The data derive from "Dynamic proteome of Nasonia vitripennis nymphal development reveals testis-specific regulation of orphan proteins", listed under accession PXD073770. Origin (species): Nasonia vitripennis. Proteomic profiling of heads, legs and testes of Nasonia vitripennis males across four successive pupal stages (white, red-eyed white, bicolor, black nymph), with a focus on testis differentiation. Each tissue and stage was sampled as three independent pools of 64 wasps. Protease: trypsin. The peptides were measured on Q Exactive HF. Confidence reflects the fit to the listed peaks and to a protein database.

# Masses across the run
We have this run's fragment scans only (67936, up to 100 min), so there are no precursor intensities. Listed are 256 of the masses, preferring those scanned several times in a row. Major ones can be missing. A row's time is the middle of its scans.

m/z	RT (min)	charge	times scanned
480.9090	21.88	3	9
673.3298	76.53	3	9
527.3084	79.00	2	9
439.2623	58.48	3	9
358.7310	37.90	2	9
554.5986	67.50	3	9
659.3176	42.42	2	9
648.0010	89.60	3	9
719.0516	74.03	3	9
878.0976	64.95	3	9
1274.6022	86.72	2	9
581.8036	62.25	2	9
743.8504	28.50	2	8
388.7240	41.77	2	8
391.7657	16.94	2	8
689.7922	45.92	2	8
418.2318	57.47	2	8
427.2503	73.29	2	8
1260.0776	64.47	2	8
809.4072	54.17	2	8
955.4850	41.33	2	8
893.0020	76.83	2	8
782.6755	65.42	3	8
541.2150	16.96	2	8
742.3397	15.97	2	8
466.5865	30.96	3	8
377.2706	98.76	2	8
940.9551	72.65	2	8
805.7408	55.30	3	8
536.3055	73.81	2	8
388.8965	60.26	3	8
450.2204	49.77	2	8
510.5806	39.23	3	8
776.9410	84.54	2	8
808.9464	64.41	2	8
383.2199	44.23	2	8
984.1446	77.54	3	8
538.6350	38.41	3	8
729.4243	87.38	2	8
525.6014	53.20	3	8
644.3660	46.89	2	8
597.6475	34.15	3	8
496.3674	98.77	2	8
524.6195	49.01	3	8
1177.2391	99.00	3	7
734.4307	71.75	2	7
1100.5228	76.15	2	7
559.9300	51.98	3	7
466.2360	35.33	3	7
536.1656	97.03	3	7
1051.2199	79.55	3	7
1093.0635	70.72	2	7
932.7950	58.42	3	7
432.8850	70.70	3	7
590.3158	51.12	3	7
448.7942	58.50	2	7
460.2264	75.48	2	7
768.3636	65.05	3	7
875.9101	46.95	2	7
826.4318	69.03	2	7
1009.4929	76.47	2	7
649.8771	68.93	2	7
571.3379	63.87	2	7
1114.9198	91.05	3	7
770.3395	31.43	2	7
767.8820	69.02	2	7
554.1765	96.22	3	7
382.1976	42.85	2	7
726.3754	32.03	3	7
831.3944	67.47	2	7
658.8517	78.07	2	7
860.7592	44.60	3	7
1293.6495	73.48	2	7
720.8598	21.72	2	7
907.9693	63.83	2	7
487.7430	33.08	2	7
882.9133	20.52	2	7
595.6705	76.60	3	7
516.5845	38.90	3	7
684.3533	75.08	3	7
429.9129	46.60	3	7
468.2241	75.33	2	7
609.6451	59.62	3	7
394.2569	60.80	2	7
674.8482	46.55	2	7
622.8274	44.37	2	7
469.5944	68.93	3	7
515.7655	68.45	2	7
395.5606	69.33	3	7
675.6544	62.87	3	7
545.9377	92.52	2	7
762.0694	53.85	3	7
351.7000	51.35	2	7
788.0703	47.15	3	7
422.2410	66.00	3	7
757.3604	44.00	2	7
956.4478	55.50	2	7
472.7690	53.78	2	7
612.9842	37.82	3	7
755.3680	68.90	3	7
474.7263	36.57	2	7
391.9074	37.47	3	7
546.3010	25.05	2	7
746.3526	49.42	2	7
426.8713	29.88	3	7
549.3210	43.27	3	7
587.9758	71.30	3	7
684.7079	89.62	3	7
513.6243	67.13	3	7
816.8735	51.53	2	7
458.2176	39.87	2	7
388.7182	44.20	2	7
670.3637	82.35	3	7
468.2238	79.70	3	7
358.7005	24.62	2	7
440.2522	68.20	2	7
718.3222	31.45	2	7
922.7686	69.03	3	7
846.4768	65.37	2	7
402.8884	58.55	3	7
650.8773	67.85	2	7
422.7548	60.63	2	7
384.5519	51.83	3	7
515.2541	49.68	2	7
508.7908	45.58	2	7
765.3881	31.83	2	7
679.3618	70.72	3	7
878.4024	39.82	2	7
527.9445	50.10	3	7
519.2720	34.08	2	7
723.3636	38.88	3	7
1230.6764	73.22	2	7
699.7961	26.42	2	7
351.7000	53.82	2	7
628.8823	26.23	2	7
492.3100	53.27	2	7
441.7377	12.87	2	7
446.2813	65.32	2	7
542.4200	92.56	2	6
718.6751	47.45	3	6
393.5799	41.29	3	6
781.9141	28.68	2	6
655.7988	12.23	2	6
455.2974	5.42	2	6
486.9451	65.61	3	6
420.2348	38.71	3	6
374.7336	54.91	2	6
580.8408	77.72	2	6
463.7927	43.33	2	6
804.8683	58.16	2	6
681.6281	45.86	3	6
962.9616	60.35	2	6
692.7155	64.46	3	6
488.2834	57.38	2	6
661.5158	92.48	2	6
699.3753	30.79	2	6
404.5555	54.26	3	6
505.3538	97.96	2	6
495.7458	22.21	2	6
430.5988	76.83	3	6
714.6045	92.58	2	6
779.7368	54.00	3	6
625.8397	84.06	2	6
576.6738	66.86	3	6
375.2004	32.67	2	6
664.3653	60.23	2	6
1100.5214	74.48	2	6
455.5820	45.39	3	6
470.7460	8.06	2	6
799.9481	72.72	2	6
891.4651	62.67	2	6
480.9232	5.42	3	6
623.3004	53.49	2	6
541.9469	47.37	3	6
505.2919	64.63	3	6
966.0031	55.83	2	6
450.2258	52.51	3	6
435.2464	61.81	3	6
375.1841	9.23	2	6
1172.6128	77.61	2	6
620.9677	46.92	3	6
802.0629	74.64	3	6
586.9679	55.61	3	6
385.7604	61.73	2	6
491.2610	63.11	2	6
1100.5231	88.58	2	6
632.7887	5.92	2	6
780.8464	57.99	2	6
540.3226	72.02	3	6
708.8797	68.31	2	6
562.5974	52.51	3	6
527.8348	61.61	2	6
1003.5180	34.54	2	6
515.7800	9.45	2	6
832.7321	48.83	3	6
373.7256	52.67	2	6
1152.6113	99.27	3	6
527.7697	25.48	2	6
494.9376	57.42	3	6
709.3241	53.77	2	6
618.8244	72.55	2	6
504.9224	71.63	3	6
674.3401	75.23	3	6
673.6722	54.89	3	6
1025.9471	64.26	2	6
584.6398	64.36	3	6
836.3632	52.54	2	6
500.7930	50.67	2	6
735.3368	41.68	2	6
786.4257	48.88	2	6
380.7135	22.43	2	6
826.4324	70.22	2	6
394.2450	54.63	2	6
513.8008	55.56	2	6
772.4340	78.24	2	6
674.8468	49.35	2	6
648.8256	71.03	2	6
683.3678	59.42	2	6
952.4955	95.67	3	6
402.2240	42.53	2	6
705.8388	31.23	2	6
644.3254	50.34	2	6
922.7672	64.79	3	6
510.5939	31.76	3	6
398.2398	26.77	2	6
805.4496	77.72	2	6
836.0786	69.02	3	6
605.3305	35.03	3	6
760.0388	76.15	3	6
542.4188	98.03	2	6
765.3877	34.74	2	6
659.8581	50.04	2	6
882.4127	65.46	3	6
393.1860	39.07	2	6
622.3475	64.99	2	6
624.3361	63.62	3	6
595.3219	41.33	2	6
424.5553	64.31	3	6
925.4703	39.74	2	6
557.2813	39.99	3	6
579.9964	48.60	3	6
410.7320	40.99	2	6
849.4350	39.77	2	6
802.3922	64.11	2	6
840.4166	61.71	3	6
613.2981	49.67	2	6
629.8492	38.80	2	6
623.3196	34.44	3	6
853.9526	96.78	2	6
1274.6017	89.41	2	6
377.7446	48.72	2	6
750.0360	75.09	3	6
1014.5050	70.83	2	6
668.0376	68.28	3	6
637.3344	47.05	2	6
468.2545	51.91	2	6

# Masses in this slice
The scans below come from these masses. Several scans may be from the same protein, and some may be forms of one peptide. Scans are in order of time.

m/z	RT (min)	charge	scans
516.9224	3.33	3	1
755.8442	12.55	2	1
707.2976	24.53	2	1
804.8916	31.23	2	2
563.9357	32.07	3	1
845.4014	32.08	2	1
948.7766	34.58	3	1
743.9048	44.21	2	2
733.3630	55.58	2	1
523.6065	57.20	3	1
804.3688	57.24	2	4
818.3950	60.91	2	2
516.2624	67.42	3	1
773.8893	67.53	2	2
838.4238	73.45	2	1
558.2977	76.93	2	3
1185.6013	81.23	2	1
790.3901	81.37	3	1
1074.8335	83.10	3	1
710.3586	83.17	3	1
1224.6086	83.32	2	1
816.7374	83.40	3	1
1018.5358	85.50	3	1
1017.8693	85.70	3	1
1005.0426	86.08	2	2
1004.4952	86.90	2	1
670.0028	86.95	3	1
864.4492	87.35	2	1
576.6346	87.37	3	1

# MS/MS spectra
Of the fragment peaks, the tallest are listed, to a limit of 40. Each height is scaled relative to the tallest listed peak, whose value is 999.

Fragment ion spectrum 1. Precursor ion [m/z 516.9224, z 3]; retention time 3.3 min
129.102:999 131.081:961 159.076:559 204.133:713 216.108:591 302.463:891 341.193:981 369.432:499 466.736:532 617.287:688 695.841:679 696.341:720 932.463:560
Suggested sequence: ASSKDQPTQQHHGK
Match probability: 0.90
From: Thioredoxin domain-containing protein (100118209, A0A7M7H2L4)
Labelled peaks: y1-18 (129.102), a2 (131.081), b2 (159.076), y2 (204.133), y3 (341.193), y8^2+ (466.736), b6 (617.287), y12^2+ (695.841), y12^2+ isotope (696.341), y8 (932.463)

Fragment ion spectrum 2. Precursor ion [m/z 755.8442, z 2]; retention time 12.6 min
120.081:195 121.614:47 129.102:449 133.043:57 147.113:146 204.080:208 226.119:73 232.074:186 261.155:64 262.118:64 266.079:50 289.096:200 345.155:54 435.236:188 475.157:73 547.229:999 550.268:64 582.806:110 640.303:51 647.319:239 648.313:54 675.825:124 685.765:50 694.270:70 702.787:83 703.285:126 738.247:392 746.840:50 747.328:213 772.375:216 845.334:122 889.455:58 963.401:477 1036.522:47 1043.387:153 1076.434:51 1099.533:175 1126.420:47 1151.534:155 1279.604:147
Suggested sequence: C(cam)AGADFNKPDC(cam)KK
Match probability: 0.99
From: Thioredoxin domain-containing protein (100118209, A0A7M7H2L4)
Labelled peaks: imm(F) (120.081), y1-18 (129.102), a1 (133.043), y1 (147.113), a2 (204.080), b2 (232.074), b3 (289.096), y3 (435.236), b5 (475.157), y4 (550.268), y11^2+ (640.303), y5 (647.319), y12^2+ (675.825), precursor-18^2+ (746.840), precursor-17^2+ (747.328), y7 (889.455), y8 (1036.522), b10 (1076.434), y9 (1151.534), y11 (1279.604)

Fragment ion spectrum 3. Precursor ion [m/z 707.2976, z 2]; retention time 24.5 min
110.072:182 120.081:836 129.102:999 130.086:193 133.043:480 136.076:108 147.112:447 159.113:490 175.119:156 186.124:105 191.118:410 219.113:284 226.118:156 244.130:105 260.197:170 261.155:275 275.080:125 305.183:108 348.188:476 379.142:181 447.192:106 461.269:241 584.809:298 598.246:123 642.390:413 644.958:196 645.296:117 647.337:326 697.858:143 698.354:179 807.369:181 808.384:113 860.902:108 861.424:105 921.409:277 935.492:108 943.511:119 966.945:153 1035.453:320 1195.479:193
Suggested sequence: FAC(cam)NNC(cam)GELSNK
Match probability: 0.99
From: Uncharacterized protein (100113530, A0A7M7M2Q3)
Labelled peaks: imm(F) (120.081), y1-18 (129.102), y1-17 (130.086), imm(C(cam)) (133.043), y1 (147.112), a2 (191.118), b2 (219.113), y2-17 (244.130), y2 (261.155), internal C(cam)N (275.080), y3 (348.188), b3 (379.142), y4 (461.269), y10^2+ (598.246), y6 (647.337), y7 (807.369), y8 (921.409), y9 (1035.453), y10 (1195.479)

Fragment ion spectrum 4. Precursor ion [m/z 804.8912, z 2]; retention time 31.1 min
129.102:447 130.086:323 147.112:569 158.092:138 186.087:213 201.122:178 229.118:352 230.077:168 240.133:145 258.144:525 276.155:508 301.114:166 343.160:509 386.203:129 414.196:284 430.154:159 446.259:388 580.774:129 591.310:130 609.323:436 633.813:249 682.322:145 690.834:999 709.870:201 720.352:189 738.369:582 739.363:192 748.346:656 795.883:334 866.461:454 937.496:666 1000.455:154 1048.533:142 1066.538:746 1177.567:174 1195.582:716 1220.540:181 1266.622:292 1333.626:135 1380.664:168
Suggested sequence: IDNAEEAKEYGIEK
Match probability: 0.99
From: Thioredoxin domain-containing protein (100118209, A0A7M7H2L4)
Labelled peaks: y1-18 (129.102), y1-17 (130.086), y1 (147.112), internal NA-28 (158.092), internal NA (186.087), a2 (201.122), b2 (229.118), internal DN (230.077), y2-18 (258.144), y2 (276.155), internal DNA (301.114), b3 (343.160), a4 (386.203), b4 (414.196), internal DNAE (430.154), y4 (446.259), y5-18 (591.310), y5 (609.323), y11^2+ (633.813), y12-17^2+ (682.322), y12^2+ (690.834), y6-18 (720.352), y6 (738.369), y13^2+ (748.346), precursor-18^2+ (795.883), y7 (866.461), y8 (937.496), b9 (1000.455), y9-18 (1048.533), y9 (1066.538), y10-18 (1177.567), y10 (1195.582), b11 (1220.540), y11 (1266.622), b12 (1333.626), y12 (1380.664)

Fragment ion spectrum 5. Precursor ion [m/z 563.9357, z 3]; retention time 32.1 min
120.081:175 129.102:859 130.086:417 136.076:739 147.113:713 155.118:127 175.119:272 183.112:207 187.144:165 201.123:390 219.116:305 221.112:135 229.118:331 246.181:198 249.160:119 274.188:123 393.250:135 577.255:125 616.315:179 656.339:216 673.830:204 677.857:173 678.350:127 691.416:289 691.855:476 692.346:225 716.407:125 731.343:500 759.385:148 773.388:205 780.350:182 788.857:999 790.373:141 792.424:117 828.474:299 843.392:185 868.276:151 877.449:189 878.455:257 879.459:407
Suggested sequence: IDDDC(cam)DKHGIQFVK
Match probability: 0.99
From: Thioredoxin domain-containing protein (100118209, A0A7M7H2L4)
Labelled peaks: imm(F) (120.081), y1-18 (129.102), y1-17 (130.086), y1 (147.113), a2 (201.123), b2 (229.118), y2 (246.181), y3 (393.250), y10^2+ (616.315), y11^2+ (673.830), y6 (691.416), y12^2+ (731.343), y13-17^2+ (780.350), y13^2+ (788.857), y7 (828.474)

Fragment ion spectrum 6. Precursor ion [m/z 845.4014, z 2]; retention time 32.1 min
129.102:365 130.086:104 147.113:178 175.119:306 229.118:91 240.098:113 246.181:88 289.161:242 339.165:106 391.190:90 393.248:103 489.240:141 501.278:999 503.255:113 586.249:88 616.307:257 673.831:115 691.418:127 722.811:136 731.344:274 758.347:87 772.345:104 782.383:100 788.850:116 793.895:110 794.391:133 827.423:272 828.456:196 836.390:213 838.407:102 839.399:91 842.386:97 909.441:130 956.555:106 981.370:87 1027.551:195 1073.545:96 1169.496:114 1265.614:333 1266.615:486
The same neutral mass as scan 5, in a different charge state and at about the same time. The peaks in common include scan 5's y1, y2, y3, y6, y10^2+, y11^2+, y12^2+ and y13^2+.
Suggested sequence: IDDDC(cam)DKHGIQFVK
Match probability: 0.99
From: Thioredoxin domain-containing protein (100118209, A0A7M7H2L4)
Labelled peaks: y1-18 (129.102), y1-17 (130.086), y1 (147.113), b2 (229.118), y2 (246.181), y3 (393.248), y10^2+ (616.307), y11^2+ (673.831), y6 (691.418), b12^2+ (722.811), y12^2+ (731.344), b13^2+ (772.345), y13^2+ (788.850), precursor-18^2+ (836.390), y8 (956.555), b8-18 (981.370), b10 (1169.496)

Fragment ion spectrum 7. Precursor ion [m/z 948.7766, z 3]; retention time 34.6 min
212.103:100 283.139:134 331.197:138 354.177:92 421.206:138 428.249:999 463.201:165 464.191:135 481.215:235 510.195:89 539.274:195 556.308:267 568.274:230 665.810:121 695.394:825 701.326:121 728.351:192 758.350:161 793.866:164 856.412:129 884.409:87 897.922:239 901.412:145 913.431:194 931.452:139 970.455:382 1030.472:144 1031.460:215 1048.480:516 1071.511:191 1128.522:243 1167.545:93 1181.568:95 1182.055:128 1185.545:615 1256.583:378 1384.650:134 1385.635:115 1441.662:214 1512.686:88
Suggested sequence: none found
Part of the spectrum fits: QHSQPPPEFPGGAAGGAAGGTGGGAGDQPPSK (3+), giving y3 (331.197), y4 (428.249), b4 (481.215), y5 (556.308), y9 (856.412), b8 (901.412), y10 (913.431), y11 (970.455), b9 (1048.480), y12 (1071.511), y13 (1128.522), y14 (1185.545), y15 (1256.583), y17 (1384.650), y18 (1441.662)

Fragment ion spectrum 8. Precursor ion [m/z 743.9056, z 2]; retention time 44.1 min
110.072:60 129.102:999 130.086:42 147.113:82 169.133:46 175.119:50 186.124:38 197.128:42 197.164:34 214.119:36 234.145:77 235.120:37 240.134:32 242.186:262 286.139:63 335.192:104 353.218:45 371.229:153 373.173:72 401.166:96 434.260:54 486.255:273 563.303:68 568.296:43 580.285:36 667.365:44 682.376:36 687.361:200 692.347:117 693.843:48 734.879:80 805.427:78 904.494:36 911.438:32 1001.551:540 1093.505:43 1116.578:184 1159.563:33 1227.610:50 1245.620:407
Suggested sequence: LKEDPVIEEVTSK
Match probability: 0.99
From: Thioredoxin domain-containing protein (100118209, A0A7M7H2L4)
Labelled peaks: y1-18 (129.102), y1-17 (130.086), y1 (147.113), internal PV-28 (169.133), internal PV (197.128), y2 (234.145), b2 (242.186), y3 (335.192), b3-18 (353.218), b3 (371.229), internal KED (373.173), y4 (434.260), b4 (486.255), y5 (563.303), b10-17^2+ (568.296), internal PVIEEV (667.365), b6 (682.376), y12^2+ (687.361), y6 (692.347), y7 (805.427), y8 (904.494), y9 (1001.551), y10 (1116.578), y11-18 (1227.610), y11 (1245.620)

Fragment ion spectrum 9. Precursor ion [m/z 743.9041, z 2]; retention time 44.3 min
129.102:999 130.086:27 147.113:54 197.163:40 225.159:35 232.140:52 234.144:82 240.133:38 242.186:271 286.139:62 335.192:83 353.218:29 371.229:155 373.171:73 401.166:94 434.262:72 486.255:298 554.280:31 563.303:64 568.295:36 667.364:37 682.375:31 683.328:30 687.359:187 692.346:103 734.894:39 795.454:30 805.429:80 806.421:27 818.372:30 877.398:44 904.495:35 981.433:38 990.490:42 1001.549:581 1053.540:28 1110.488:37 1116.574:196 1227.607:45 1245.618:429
Same precursor as scan 8 and at about the same time. Recurring here: scan 8's y5, y6, y7, y8, y9, y10, y11 and y12^2+.
Suggested sequence: LKEDPVIEEVTSK
Match probability: 0.99
From: Thioredoxin domain-containing protein (100118209, A0A7M7H2L4)
Labelled peaks: y1-18 (129.102), y1-17 (130.086), y1 (147.113), b2-17 (225.159), y2 (234.144), b2 (242.186), y3 (335.192), b3-18 (353.218), b3 (371.229), internal KED (373.171), y4 (434.262), b4 (486.255), y5 (563.303), b10-17^2+ (568.295), internal PVIEEV (667.364), b6 (682.375), y12^2+ (687.359), y6 (692.346), precursor-18^2+ (734.894), b7 (795.454), y7 (805.429), y8 (904.495), y9 (1001.549), b9 (1053.540), y10 (1116.574), y11-18 (1227.607), y11 (1245.618)

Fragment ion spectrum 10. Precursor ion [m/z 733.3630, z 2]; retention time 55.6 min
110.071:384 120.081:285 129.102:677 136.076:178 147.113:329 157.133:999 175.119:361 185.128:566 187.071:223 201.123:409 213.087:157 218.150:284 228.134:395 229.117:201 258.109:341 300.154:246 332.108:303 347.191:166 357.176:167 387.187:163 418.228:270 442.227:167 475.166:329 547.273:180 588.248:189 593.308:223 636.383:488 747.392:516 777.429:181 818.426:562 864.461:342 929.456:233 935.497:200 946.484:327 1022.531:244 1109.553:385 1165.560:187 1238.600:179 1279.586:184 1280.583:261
Suggested sequence: LNESSASAITSVMR
Match probability: 0.90
From: Eukaryotic translation initiation factor 6 (100115084, A0A7M6UW44)
Labelled peaks: y1 (175.119), b2 (228.134), b3 (357.176), y5 (593.308), y7 (777.429), y8 (864.461), y9 (935.497), y10 (1022.531), y11 (1109.553), y12 (1238.600)
Likely interfering peptide: ALDSMQASLEAEAK (2+), giving y1 (147.113), b2 (185.128), y2 (218.150), b3 (300.154), y3 (347.191), b4 (387.187), y4 (418.228), y5 (547.273), y7 (747.392), y8 (818.426), y9 (946.484), y12 (1279.586)

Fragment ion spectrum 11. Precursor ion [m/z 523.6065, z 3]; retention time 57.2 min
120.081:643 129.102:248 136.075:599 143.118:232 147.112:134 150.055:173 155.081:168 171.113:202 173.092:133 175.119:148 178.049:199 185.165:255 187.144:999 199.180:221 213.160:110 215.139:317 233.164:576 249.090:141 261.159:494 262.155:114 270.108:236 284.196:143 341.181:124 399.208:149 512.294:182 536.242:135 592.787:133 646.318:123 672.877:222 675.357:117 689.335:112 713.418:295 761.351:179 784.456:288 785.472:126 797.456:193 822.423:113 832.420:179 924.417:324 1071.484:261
Suggested sequence: TLAVLFYDNNDRK
Match probability: 0.99
From: Thioredoxin domain-containing protein (100118209, A0A7M7H2L4)
Labelled peaks: imm(F) (120.081), y1-18 (129.102), imm(Y) (136.075), y1 (147.112), a2 (187.144), b2 (215.139), internal LAV (284.196), y8^2+ (536.242), y9^2+ (592.787), y6 (761.351), y7 (924.417), y8 (1071.484)

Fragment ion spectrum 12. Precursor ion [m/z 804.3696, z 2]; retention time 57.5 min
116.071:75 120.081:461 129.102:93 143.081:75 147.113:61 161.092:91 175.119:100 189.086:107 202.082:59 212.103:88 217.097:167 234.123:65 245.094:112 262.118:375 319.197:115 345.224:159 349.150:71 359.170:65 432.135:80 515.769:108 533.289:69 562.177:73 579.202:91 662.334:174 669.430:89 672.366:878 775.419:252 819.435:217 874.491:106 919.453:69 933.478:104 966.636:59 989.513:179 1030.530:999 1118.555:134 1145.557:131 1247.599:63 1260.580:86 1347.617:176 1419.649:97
Suggested sequence: STGDEEDVIEDVTAK
Match probability: 0.99
From: Thioredoxin domain-containing protein (100118209, A0A7M7H2L4)
Labelled peaks: y1-18 (129.102), y1 (147.113), a2 (161.092), b2 (189.086), y3 (319.197), y5 (533.289), y6 (662.334), y7 (775.419), y8 (874.491), y9 (989.513), y10 (1118.555), y11 (1247.599), y13 (1419.649)
Likely interfering peptide: FNSDDPNFPTEGLR (2+), giving y1 (175.119), b2 (262.118), y3 (345.224), b3 (349.150), b5 (579.202), y6 (672.366), y7 (819.435), y8 (933.478), y9 (1030.530), y10 (1145.557), y11 (1260.580), y12 (1347.617)

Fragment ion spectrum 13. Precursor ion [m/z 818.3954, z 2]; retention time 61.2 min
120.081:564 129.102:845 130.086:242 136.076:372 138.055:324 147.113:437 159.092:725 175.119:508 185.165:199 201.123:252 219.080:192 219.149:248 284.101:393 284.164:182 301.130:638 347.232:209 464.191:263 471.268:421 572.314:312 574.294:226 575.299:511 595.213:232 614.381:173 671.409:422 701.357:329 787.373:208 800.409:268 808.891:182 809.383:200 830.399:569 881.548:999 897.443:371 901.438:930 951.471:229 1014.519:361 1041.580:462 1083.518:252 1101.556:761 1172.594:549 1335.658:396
Suggested sequence: WNYASLAEETPAQR
Match probability: 0.99
From: Uncharacterized protein (100113530, A0A7M7M2Q3)
Labelled peaks: imm(Y) (136.076), imm(W) (159.092), y1 (175.119), internal SL (201.123), b2-17 (284.101), b2 (301.130), b3 (464.191), y4 (471.268), y5 (572.314), y6 (701.357), precursor-18^2+ (809.383), y7 (830.399), y8 (901.438), y9 (1014.519), y10 (1101.556), y11 (1172.594), y12 (1335.658)

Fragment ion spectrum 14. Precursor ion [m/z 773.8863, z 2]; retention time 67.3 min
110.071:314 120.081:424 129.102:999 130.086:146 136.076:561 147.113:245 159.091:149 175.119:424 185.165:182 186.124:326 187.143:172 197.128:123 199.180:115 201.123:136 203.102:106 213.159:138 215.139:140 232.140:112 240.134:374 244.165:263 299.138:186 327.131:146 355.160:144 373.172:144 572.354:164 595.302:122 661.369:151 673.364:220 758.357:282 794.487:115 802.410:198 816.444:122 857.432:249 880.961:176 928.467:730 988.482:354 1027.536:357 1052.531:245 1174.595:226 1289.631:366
Suggested sequence: EKDFVAVYWYAR
Match probability: 0.99
From: Thioredoxin domain-containing protein (100118209, A0A7M7H2L4)
Labelled peaks: imm(F) (120.081), imm(Y) (136.076), imm(W) (159.091), y1 (175.119), b2-18 (240.134), b3-18 (355.160), b3 (373.172), y4 (595.302), y5 (758.357), y6 (857.432), y7 (928.467), y8 (1027.536), y9 (1174.595), y10 (1289.631)

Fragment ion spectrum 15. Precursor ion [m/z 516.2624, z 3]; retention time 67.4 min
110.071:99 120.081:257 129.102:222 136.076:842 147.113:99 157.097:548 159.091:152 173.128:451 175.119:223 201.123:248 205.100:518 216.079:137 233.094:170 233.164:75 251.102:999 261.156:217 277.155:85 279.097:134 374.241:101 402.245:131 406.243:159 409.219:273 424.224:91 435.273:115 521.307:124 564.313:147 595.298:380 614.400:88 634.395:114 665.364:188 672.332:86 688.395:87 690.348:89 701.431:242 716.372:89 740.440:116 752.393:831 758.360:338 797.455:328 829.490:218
Same neutral mass as scan 14, at another charge and at about the same time. Shared peaks include that scan's y1, y4 and y5.
Suggested sequence: EKDFVAVYWYAR
Match probability: 0.90
From: Thioredoxin domain-containing protein (100118209, A0A7M7H2L4)
Labelled peaks: imm(F) (120.081), imm(Y) (136.076), imm(W) (159.091), y1 (175.119), y3 (409.219), y4 (595.298), b6-18 (672.332), b6 (690.348), y5 (758.360)

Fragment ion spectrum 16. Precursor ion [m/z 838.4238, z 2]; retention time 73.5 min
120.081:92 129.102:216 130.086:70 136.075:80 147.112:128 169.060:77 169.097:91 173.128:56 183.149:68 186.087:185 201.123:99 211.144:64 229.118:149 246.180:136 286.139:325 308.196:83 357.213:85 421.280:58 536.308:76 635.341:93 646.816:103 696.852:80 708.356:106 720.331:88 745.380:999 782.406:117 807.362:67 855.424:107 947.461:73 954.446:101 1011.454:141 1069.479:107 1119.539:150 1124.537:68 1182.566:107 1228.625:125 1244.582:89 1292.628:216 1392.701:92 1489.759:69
Suggested sequence: unknown
Part of the spectrum fits: DLGVPAIGFSPM(ox)NNTK (2+), giving y1 (147.112), b2 (229.118), b3 (286.139), y6 (720.331), y7 (807.362), y9 (1011.454), y10 (1124.537), y12 (1292.628)

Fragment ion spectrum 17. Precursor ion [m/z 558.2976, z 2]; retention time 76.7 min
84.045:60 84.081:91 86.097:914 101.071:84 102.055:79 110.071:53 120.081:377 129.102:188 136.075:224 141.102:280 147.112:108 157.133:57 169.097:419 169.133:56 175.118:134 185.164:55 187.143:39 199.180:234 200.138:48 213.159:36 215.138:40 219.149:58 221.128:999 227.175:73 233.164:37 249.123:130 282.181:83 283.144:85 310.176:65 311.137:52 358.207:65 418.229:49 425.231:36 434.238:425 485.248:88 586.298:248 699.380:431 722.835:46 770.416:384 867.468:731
Suggested sequence: TFPALTYFR
Match probability: 0.99
From: Thioredoxin domain-containing protein (100118209, A0A7M7H2L4)
Labelled peaks: imm(L/I) (86.097), imm(F) (120.081), imm(Y) (136.075), internal PA-28 (141.102), internal PA (169.097), y1 (175.118), internal LT-28 (187.143), internal LT (215.138), a2 (221.128), b2 (249.123), internal PAL (282.181), internal YF-28 (283.144), internal YF (311.137), y7-18^2+ (425.231), y7^2+ (434.238), y3 (485.248), y4 (586.298), y5 (699.380), y6 (770.416), y7 (867.468)

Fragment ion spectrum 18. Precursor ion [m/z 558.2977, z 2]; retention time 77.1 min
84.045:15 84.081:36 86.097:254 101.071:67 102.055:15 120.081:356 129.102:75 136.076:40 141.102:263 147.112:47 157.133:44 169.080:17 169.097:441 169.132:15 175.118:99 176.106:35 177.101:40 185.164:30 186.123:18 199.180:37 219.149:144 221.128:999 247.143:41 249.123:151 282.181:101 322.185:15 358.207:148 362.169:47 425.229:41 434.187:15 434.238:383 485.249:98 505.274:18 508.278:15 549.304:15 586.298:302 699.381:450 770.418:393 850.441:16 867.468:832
Same precursor as scan 17 and at about the same time. Shared peaks include that scan's b2, y1, y3, y4, y5, y6, y7 and y7^2+.
Suggested sequence: TFPALTYFR
Match probability: 0.99
From: Thioredoxin domain-containing protein (100118209, A0A7M7H2L4)
Labelled peaks: imm(L/I) (86.097), imm(F) (120.081), imm(Y) (136.076), internal PA-28 (141.102), internal PA (169.097), y1 (175.118), a2 (221.128), b2 (249.123), internal PAL (282.181), y2 (322.185), y7-18^2+ (425.229), y7^2+ (434.238), y3 (485.249), y4 (586.298), y5 (699.381), y6 (770.418), y7-17 (850.441), y7 (867.468)

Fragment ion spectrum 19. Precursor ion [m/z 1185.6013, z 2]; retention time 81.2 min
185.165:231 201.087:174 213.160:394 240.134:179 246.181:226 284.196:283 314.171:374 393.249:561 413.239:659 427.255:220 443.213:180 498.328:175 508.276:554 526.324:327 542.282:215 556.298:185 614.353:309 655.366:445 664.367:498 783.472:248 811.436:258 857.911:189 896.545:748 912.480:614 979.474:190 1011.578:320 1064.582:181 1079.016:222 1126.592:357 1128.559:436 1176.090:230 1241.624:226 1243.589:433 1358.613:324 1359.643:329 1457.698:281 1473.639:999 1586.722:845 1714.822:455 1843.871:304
Suggested sequence: VLAELEKIDDDTDTFGVDFVK isolated at M+1
Match probability: 0.99
From: Thioredoxin domain-containing protein (100118209, A0A7M7H2L4)
Labelled peaks: a2 (185.165), internal AE (201.087), b2 (213.160), y2 (246.181), b3 (284.196), internal LAE (314.171), y3 (393.249), b4 (413.239), internal LAEL (427.255), internal AELE (443.213), a5 (498.328), y4 (508.276), b5 (526.324), b6 (655.366), y6 (664.367), y7 (811.436), y15^2+ (857.911), b8 (896.545), y8 (912.480), b9 (1011.578), y19^2+ (1079.016), b10 (1126.592), y10 (1128.559), precursor-18^2+ (1176.090), b11 (1241.624), y11 (1243.589), y12 (1358.613), b13 (1457.698), y13 (1473.639), y14 (1586.722), y15 (1714.822), y16 (1843.871)

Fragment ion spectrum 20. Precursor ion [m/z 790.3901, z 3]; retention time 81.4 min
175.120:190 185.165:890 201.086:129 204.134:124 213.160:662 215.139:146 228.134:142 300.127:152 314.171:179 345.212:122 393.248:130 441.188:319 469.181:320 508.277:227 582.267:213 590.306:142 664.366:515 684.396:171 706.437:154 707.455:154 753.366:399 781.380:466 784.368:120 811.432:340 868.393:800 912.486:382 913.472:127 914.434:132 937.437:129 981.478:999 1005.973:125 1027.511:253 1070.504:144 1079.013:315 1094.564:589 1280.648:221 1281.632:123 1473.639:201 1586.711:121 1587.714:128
Suggested sequence: VLAELEKIDDDTDTFGVDFVK
Match probability: 0.90
From: Thioredoxin domain-containing protein (100118209, A0A7M7H2L4)
Labelled peaks: a2 (185.165), b2 (213.160), internal LAE (314.171), y3 (393.248), y4 (508.277), y6 (664.366), y7 (811.432), y8 (912.486), y9 (1027.511), y19-17^2+ (1070.504), y19^2+ (1079.013), y13 (1473.639), y14 (1586.711), y14 isotope (1587.714)
Likely interfering peptide: QGNWLIDYTWQR (2+), giving y1 (175.120), y4 (590.306), y5 (753.366), y6 (868.393), y7 (981.478), y8 (1094.564), y9 (1280.648)

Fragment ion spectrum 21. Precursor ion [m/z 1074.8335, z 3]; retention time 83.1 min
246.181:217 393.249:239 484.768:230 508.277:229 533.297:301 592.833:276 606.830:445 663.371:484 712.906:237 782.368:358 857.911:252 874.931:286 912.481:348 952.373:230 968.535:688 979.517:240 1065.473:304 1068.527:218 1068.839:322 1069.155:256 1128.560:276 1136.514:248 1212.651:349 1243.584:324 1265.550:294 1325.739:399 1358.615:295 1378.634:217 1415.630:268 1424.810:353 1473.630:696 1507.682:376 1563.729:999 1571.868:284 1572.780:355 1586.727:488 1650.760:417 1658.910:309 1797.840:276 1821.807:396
Suggested sequence: SC(cam)TTC(cam)DKVLAELEKIDDDTDTFGVDFVK isolated at M+1
Match probability: 0.99
From: Thioredoxin domain-containing protein (100118209, A0A7M7H2L4)
Labelled peaks: y2 (246.181), y3 (393.249), y4 (508.277), y15^2+ (857.911), b15^2+ (874.931), y8 (912.481), b8 (952.373), b9 (1065.473), precursor-17^3+ (1068.839), y10 (1128.560), b10 (1136.514), y11 (1243.584), b11 (1265.550), y12 (1358.615), b12 (1378.634), y13 (1473.630), b13 (1507.682), y14 (1586.727)

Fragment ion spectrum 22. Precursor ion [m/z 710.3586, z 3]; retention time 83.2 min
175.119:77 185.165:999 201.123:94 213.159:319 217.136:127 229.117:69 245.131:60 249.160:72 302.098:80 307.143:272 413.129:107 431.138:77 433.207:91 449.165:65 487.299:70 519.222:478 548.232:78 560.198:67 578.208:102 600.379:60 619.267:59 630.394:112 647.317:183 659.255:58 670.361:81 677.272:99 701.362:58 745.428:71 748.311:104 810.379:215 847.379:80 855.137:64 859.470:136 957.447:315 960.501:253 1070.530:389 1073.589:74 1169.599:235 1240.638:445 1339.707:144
Suggested sequence: IVEDADFVAVLFYKPDC(cam)K
Match probability: 0.99
From: a variant or close relative of Thioredoxin domain-containing protein (100118209, A0A7M7H2L4)
Labelled peaks: a2 (185.165), internal VE-28 (201.123), b2 (213.159), internal VE (229.117), internal DAD (302.098), y2 (307.143), internal EDAD (431.138), internal ADFV (433.207), internal DADF (449.165), y4 (519.222), y5 (647.317), y11^2+ (670.361), y6 (810.379), y7 (957.447), y8 (1070.530), y9 (1169.599), y10 (1240.638), y11 (1339.707)

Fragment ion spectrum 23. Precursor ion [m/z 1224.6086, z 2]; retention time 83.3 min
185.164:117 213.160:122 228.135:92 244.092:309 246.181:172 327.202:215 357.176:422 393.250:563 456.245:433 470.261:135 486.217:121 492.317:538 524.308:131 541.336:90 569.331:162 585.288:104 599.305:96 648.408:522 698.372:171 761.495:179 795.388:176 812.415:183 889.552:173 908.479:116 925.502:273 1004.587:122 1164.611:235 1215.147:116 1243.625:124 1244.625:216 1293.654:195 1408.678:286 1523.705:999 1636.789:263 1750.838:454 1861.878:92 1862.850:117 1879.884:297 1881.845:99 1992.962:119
Suggested sequence: VLNELENIDDEC(cam)DQLGVVFVK
Match probability: 0.90
From: Thioredoxin domain-containing protein (100118209, A0A7M7H2L4)
Labelled peaks: a2 (185.164), b2 (213.160), internal LN (228.135), internal NE (244.092), y2 (246.181), b3 (327.202), internal LNE (357.176), y3 (393.250), b4 (456.245), internal LNEL (470.261), internal NELE (486.217), y4 (492.317), a5 (541.336), b5 (569.331), y6 (648.408), b6 (698.372), y7 (761.495), b7-17 (795.388), b7 (812.415), y8 (889.552), b8-17 (908.479), b8 (925.502), y9 (1004.587), y10 (1164.611), y11 (1293.654), y12 (1408.678), y13 (1523.705), y14 (1636.789), y15 (1750.838), y16-18 (1861.878), y16-17 (1862.850), y16 (1879.884), y17 (1992.962)

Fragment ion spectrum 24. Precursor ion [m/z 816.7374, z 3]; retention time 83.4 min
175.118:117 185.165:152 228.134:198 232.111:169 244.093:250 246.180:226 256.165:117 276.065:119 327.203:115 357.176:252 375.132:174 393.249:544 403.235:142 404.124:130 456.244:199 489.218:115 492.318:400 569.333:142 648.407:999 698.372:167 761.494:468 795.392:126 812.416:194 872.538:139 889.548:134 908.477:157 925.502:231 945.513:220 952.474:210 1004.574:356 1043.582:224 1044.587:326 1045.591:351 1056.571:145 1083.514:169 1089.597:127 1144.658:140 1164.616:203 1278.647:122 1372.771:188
Same neutral mass as scan 23, in a different charge state and at about the same time. Shared peaks include that scan's y2, y3, y4, y6, y7, y8, y9 and y10.
Suggested sequence: VLNELENIDDEC(cam)DQLGVVFVK
Match probability: 0.99
From: Thioredoxin domain-containing protein (100118209, A0A7M7H2L4)
Labelled peaks: a2 (185.165), internal LN (228.134), internal NE (244.093), y2 (246.180), internal GVV (256.165), internal C(cam)D (276.065), b3 (327.203), internal LNE (357.176), y3 (393.249), internal GVVF (403.235), internal C(cam)DQ (404.124), b4 (456.244), y4 (492.318), b5 (569.333), y6 (648.407), b6 (698.372), y7 (761.494), b7-17 (795.392), b7 (812.416), y8 (889.548), b8-17 (908.477), b8 (925.502), y9 (1004.574), y10 (1164.616)

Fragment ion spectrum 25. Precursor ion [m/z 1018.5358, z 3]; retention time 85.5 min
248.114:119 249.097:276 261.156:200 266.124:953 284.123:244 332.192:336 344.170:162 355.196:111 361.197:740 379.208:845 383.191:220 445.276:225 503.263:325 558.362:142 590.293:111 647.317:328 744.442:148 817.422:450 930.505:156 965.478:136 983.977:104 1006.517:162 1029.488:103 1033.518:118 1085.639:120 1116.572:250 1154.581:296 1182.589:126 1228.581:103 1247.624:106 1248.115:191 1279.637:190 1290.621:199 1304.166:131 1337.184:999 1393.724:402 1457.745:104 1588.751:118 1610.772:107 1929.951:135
Suggested sequence: HQIPIVYEQELSREEDVLEWLIANK isolated at M+2
Match probability: 0.90
From: Thioredoxin domain-containing protein (100118209, A0A7M7H2L4)
Labelled peaks: b2-18 (248.114), b2-17 (249.097), y2 (261.156), b2 (266.124), y3 (332.192), b3-18 (361.197), b3 (379.208), y4 (445.276), y5 (558.362), y6 (744.442), b16^2+ (983.977), b17^2+ (1033.518), y9 (1085.639), b19^2+ (1154.581), y19^2+ (1182.589), b20^2+ (1247.624), b20^2+ isotope (1248.115), y21-18^2+ (1279.637), b21^2+ (1304.166), y22^2+ (1337.184), y23^2+ (1393.724), y24^2+ (1457.745)

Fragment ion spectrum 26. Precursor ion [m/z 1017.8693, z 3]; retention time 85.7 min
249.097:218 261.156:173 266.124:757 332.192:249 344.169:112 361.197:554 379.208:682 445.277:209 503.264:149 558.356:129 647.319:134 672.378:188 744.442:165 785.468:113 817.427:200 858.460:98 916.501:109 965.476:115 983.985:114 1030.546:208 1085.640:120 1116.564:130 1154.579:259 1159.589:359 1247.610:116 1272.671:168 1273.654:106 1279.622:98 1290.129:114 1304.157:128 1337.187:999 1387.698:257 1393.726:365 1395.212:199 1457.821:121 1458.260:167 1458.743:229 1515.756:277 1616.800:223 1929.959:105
Suggested sequence: HQIPIVYEQELSREEDVLEWLIANK
Match probability: 0.90
From: Thioredoxin domain-containing protein (100118209, A0A7M7H2L4)
Labelled peaks: b2-17 (249.097), y2 (261.156), b2 (266.124), y3 (332.192), b3-18 (361.197), b3 (379.208), y4 (445.277), y5 (558.356), y6 (744.442), b16^2+ (983.985), y9 (1085.640), b19^2+ (1154.579), b20^2+ (1247.610), b21^2+ (1304.157), y22^2+ (1337.187), b23-17^2+ (1387.698), y23^2+ (1393.726), y12 (1458.743)

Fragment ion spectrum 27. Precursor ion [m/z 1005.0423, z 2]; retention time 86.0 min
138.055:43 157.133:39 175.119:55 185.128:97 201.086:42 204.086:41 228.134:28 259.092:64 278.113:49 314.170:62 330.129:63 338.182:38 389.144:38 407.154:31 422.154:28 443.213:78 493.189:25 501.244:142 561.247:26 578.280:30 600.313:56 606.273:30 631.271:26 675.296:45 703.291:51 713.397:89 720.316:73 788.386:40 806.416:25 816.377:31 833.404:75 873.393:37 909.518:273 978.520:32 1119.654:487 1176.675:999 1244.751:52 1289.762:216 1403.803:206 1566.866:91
Suggested sequence: LAEEYNLGPLPVLVYYR
Match probability: 0.99
From: Thioredoxin domain-containing protein (100118209, A0A7M7H2L4)
Labelled peaks: a2 (157.133), y1 (175.119), b2 (185.128), internal AE (201.086), internal NL (228.134), internal EE (259.092), internal YN (278.113), b3 (314.170), internal AEE (330.129), y2 (338.182), internal EYN-18 (389.144), internal EYN (407.154), internal EEY (422.154), b4 (443.213), internal AEEY (493.189), y3 (501.244), a5 (578.280), y4 (600.313), b5 (606.273), b6-17 (703.291), y5 (713.397), b6 (720.316), b7-17 (816.377), b7 (833.404), b8-17 (873.393), y7 (909.518), y9 (1119.654), y10 (1176.675), y11 (1289.762), y12 (1403.803), y13 (1566.866)

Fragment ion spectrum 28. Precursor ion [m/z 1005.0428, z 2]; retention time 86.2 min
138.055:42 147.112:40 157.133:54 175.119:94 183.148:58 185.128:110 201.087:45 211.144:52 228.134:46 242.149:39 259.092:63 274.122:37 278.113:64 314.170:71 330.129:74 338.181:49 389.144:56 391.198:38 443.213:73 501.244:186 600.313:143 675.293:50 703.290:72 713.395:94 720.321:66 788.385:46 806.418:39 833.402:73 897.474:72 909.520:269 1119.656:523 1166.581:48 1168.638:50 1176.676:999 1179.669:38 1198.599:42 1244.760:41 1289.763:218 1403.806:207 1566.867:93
The same precursor as scan 27 and at about the same time. Shared peaks include that scan's y4, y5, y7, y9, y10, y11, y12 and y13.
Suggested sequence: LAEEYNLGPLPVLVYYR
Match probability: 0.99
From: Thioredoxin domain-containing protein (100118209, A0A7M7H2L4)
Labelled peaks: a2 (157.133), y1 (175.119), internal PL-28 (183.148), b2 (185.128), internal AE (201.087), internal PL (211.144), internal NL (228.134), internal EE (259.092), internal YN (278.113), b3 (314.170), internal AEE (330.129), y2 (338.181), internal YNL (391.198), b4 (443.213), y3 (501.244), y4 (600.313), b6-17 (703.290), y5 (713.395), b6 (720.321), b7 (833.402), y7 (909.520), y9 (1119.656), y10 (1176.676), y11 (1289.763), y12 (1403.806), y13 (1566.867)

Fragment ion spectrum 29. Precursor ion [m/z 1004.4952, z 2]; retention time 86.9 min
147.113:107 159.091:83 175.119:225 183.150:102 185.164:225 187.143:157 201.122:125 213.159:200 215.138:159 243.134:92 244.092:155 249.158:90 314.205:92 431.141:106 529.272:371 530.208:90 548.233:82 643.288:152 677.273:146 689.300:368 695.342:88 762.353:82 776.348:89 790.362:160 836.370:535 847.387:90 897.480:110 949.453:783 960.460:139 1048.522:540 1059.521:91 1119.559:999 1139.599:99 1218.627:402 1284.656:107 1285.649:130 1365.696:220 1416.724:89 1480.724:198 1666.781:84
Suggested sequence: IVEDADFVAVLFC(cam)PGAER
Match probability: 0.99
From: Thioredoxin domain-containing protein (100118209, A0A7M7H2L4)
Labelled peaks: y1 (175.119), a2 (185.164), b2 (213.159), a3 (314.205), internal EDAD (431.141), y5 (529.272), b6 (643.288), y6 (689.300), b7 (790.362), y7 (836.370), y8 (949.453), b9 (960.460), y9 (1048.522), y10 (1119.559), y11 (1218.627), y12 (1365.696), y13 (1480.724), y15 (1666.781)

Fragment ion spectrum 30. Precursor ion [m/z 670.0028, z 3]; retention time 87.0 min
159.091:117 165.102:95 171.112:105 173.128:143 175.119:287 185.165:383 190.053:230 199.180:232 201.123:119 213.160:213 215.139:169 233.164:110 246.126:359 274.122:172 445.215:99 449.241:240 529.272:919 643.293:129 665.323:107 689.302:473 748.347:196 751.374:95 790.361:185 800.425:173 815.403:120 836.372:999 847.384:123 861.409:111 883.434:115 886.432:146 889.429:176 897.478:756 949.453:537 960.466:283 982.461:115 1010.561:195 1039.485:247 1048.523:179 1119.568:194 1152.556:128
The same neutral mass as scan 29, in a different charge state and at about the same time. Recurring here: that scan's b9, y1, y5, y6, y7, y8, y9 and y10.
Suggested sequence: IVEDADFVAVLFC(cam)PGAER
Match probability: 0.99
From: Thioredoxin domain-containing protein (100118209, A0A7M7H2L4)
Labelled peaks: internal VA (171.112), y1 (175.119), a2 (185.165), b2 (213.160), y5 (529.272), b6 (643.293), y6 (689.302), b7 (790.361), y7 (836.372), b8 (889.429), y8 (949.453), b9 (960.466), y9 (1048.523), y10 (1119.568)

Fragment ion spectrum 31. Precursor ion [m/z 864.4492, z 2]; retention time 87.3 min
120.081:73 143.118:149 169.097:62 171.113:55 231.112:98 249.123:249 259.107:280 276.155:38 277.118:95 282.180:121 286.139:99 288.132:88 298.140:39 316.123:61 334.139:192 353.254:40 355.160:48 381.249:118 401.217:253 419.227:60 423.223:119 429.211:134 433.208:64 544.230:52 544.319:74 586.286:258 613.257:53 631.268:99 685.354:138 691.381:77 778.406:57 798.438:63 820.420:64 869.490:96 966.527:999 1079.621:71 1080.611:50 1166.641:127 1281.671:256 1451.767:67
Suggested sequence: EFGIDSIPAIVYFEK
Match probability: 0.99
From: Thioredoxin domain-containing protein (100118209, A0A7M7H2L4)
Labelled peaks: imm(F) (120.081), internal GI-28 (143.118), internal PA (169.097), internal GI (171.113), a2 (249.123), b2-18 (259.107), y2 (276.155), b2 (277.118), internal IPA (282.180), internal GID (286.139), b3 (334.139), internal PAIV (381.249), y3 (423.223), b4-18 (429.211), internal FGID (433.208), y4 (586.286), b6-18 (631.268), y5 (685.354), internal PAIVYF (691.381), y6 (798.438), y8 (966.527), y9 (1079.621), y10 (1166.641), y11 (1281.671), y13 (1451.767)

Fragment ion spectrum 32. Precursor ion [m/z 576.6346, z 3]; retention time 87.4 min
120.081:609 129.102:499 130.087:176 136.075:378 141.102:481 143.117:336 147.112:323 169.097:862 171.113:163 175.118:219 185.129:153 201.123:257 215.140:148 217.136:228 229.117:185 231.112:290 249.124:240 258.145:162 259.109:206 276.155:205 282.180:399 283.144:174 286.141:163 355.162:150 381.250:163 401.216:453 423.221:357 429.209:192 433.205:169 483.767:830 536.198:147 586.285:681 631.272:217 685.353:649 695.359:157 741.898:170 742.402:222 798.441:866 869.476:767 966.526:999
The same neutral mass as scan 31, in a different charge state and at about the same time. Recurring here: that scan's y2, y3, y4, y5, y6 and y8.
Suggested sequence: EFGIDSIPAIVYFEK
Match probability: 0.99
From: Thioredoxin domain-containing protein (100118209, A0A7M7H2L4)
Labelled peaks: imm(F) (120.081), y1-18 (129.102), y1-17 (130.087), imm(Y) (136.075), internal PA-28 (141.102), internal GI-28 (143.117), y1 (147.112), internal PA (169.097), internal GI (171.113), internal AI (185.129), internal SI (201.123), internal ID (229.117), a2 (249.124), y2-18 (258.145), b2-18 (259.109), y2 (276.155), internal IPA (282.180), internal GID (286.141), internal PAIV (381.250), y3 (423.221), b4-18 (429.209), internal FGID (433.205), y8^2+ (483.767), y4 (586.285), b6-18 (631.272), y5 (685.353), y6 (798.441), y7 (869.476), y8 (966.526)

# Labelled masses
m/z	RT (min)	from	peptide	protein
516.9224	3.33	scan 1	ASSKDQPTQQHHGK	Thioredoxin domain-containing protein (A0A7M7H2L4)
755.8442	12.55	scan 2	C(cam)AGADFNKPDC(cam)KK	Thioredoxin domain-containing protein (A0A7M7H2L4)
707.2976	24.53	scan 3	FAC(cam)NNC(cam)GELSNK	Uncharacterized protein (A0A7M7M2Q3)
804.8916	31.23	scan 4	IDNAEEAKEYGIEK	Thioredoxin domain-containing protein (A0A7M7H2L4)
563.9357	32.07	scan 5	IDDDC(cam)DKHGIQFVK	Thioredoxin domain-containing protein (A0A7M7H2L4)
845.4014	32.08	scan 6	IDDDC(cam)DKHGIQFVK	Thioredoxin domain-containing protein (A0A7M7H2L4)
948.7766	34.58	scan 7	not assigned	-
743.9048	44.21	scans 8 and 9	LKEDPVIEEVTSK	Thioredoxin domain-containing protein (A0A7M7H2L4)
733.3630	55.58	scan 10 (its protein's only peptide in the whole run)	LNESSASAITSVMR	Eukaryotic translation initiation factor 6 (A0A7M6UW44) (rests on one peptide)
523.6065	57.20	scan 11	TLAVLFYDNNDRK	Thioredoxin domain-containing protein (A0A7M7H2L4)
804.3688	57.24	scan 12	STGDEEDVIEDVTAK	Thioredoxin domain-containing protein (A0A7M7H2L4)
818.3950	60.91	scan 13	WNYASLAEETPAQR	Uncharacterized protein (A0A7M7M2Q3)
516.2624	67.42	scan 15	EKDFVAVYWYAR	Thioredoxin domain-containing protein (A0A7M7H2L4)
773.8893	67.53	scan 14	EKDFVAVYWYAR	Thioredoxin domain-containing protein (A0A7M7H2L4)
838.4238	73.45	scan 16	not assigned	-
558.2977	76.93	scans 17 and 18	TFPALTYFR	Thioredoxin domain-containing protein (A0A7M7H2L4)
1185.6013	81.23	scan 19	VLAELEKIDDDTDTFGVDFVK isolated at M+1	Thioredoxin domain-containing protein (A0A7M7H2L4)
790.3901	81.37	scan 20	VLAELEKIDDDTDTFGVDFVK	Thioredoxin domain-containing protein (A0A7M7H2L4)
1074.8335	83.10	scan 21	SC(cam)TTC(cam)DKVLAELEKIDDDTDTFGVDFVK isolated at M+1	Thioredoxin domain-containing protein (A0A7M7H2L4)
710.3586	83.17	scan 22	IVEDADFVAVLFYKPDC(cam)K	a variant or close relative of Thioredoxin domain-containing protein (A0A7M7H2L4)
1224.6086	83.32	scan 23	VLNELENIDDEC(cam)DQLGVVFVK	Thioredoxin domain-containing protein (A0A7M7H2L4)
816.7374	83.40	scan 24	VLNELENIDDEC(cam)DQLGVVFVK	Thioredoxin domain-containing protein (A0A7M7H2L4)
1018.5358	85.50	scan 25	HQIPIVYEQELSREEDVLEWLIANK isolated at M+2	Thioredoxin domain-containing protein (A0A7M7H2L4)
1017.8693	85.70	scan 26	HQIPIVYEQELSREEDVLEWLIANK	Thioredoxin domain-containing protein (A0A7M7H2L4)
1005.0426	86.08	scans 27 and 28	LAEEYNLGPLPVLVYYR	Thioredoxin domain-containing protein (A0A7M7H2L4)
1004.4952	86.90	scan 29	IVEDADFVAVLFC(cam)PGAER	Thioredoxin domain-containing protein (A0A7M7H2L4)
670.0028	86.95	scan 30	IVEDADFVAVLFC(cam)PGAER	Thioredoxin domain-containing protein (A0A7M7H2L4)
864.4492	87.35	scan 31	EFGIDSIPAIVYFEK	Thioredoxin domain-containing protein (A0A7M7H2L4)
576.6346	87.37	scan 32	EFGIDSIPAIVYFEK	Thioredoxin domain-containing protein (A0A7M7H2L4)

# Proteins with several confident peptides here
- Scans 1, 2, 4, 5, 6, 8, 9, 11, 12, 14, 15, 17, 18, 19, 20, 21, 22, 23, 24, 25, 26, 27, 28, 29, 30, 31 and 32: 17 peptides of Thioredoxin domain-containing protein (100118209, A0A7M7H2L4) or of its close relatives.
- Scans 3 and 13: 2 peptides of Uncharacterized protein (100113530, A0A7M7M2Q3). These scans cover residues 32-57 of its 162 residues.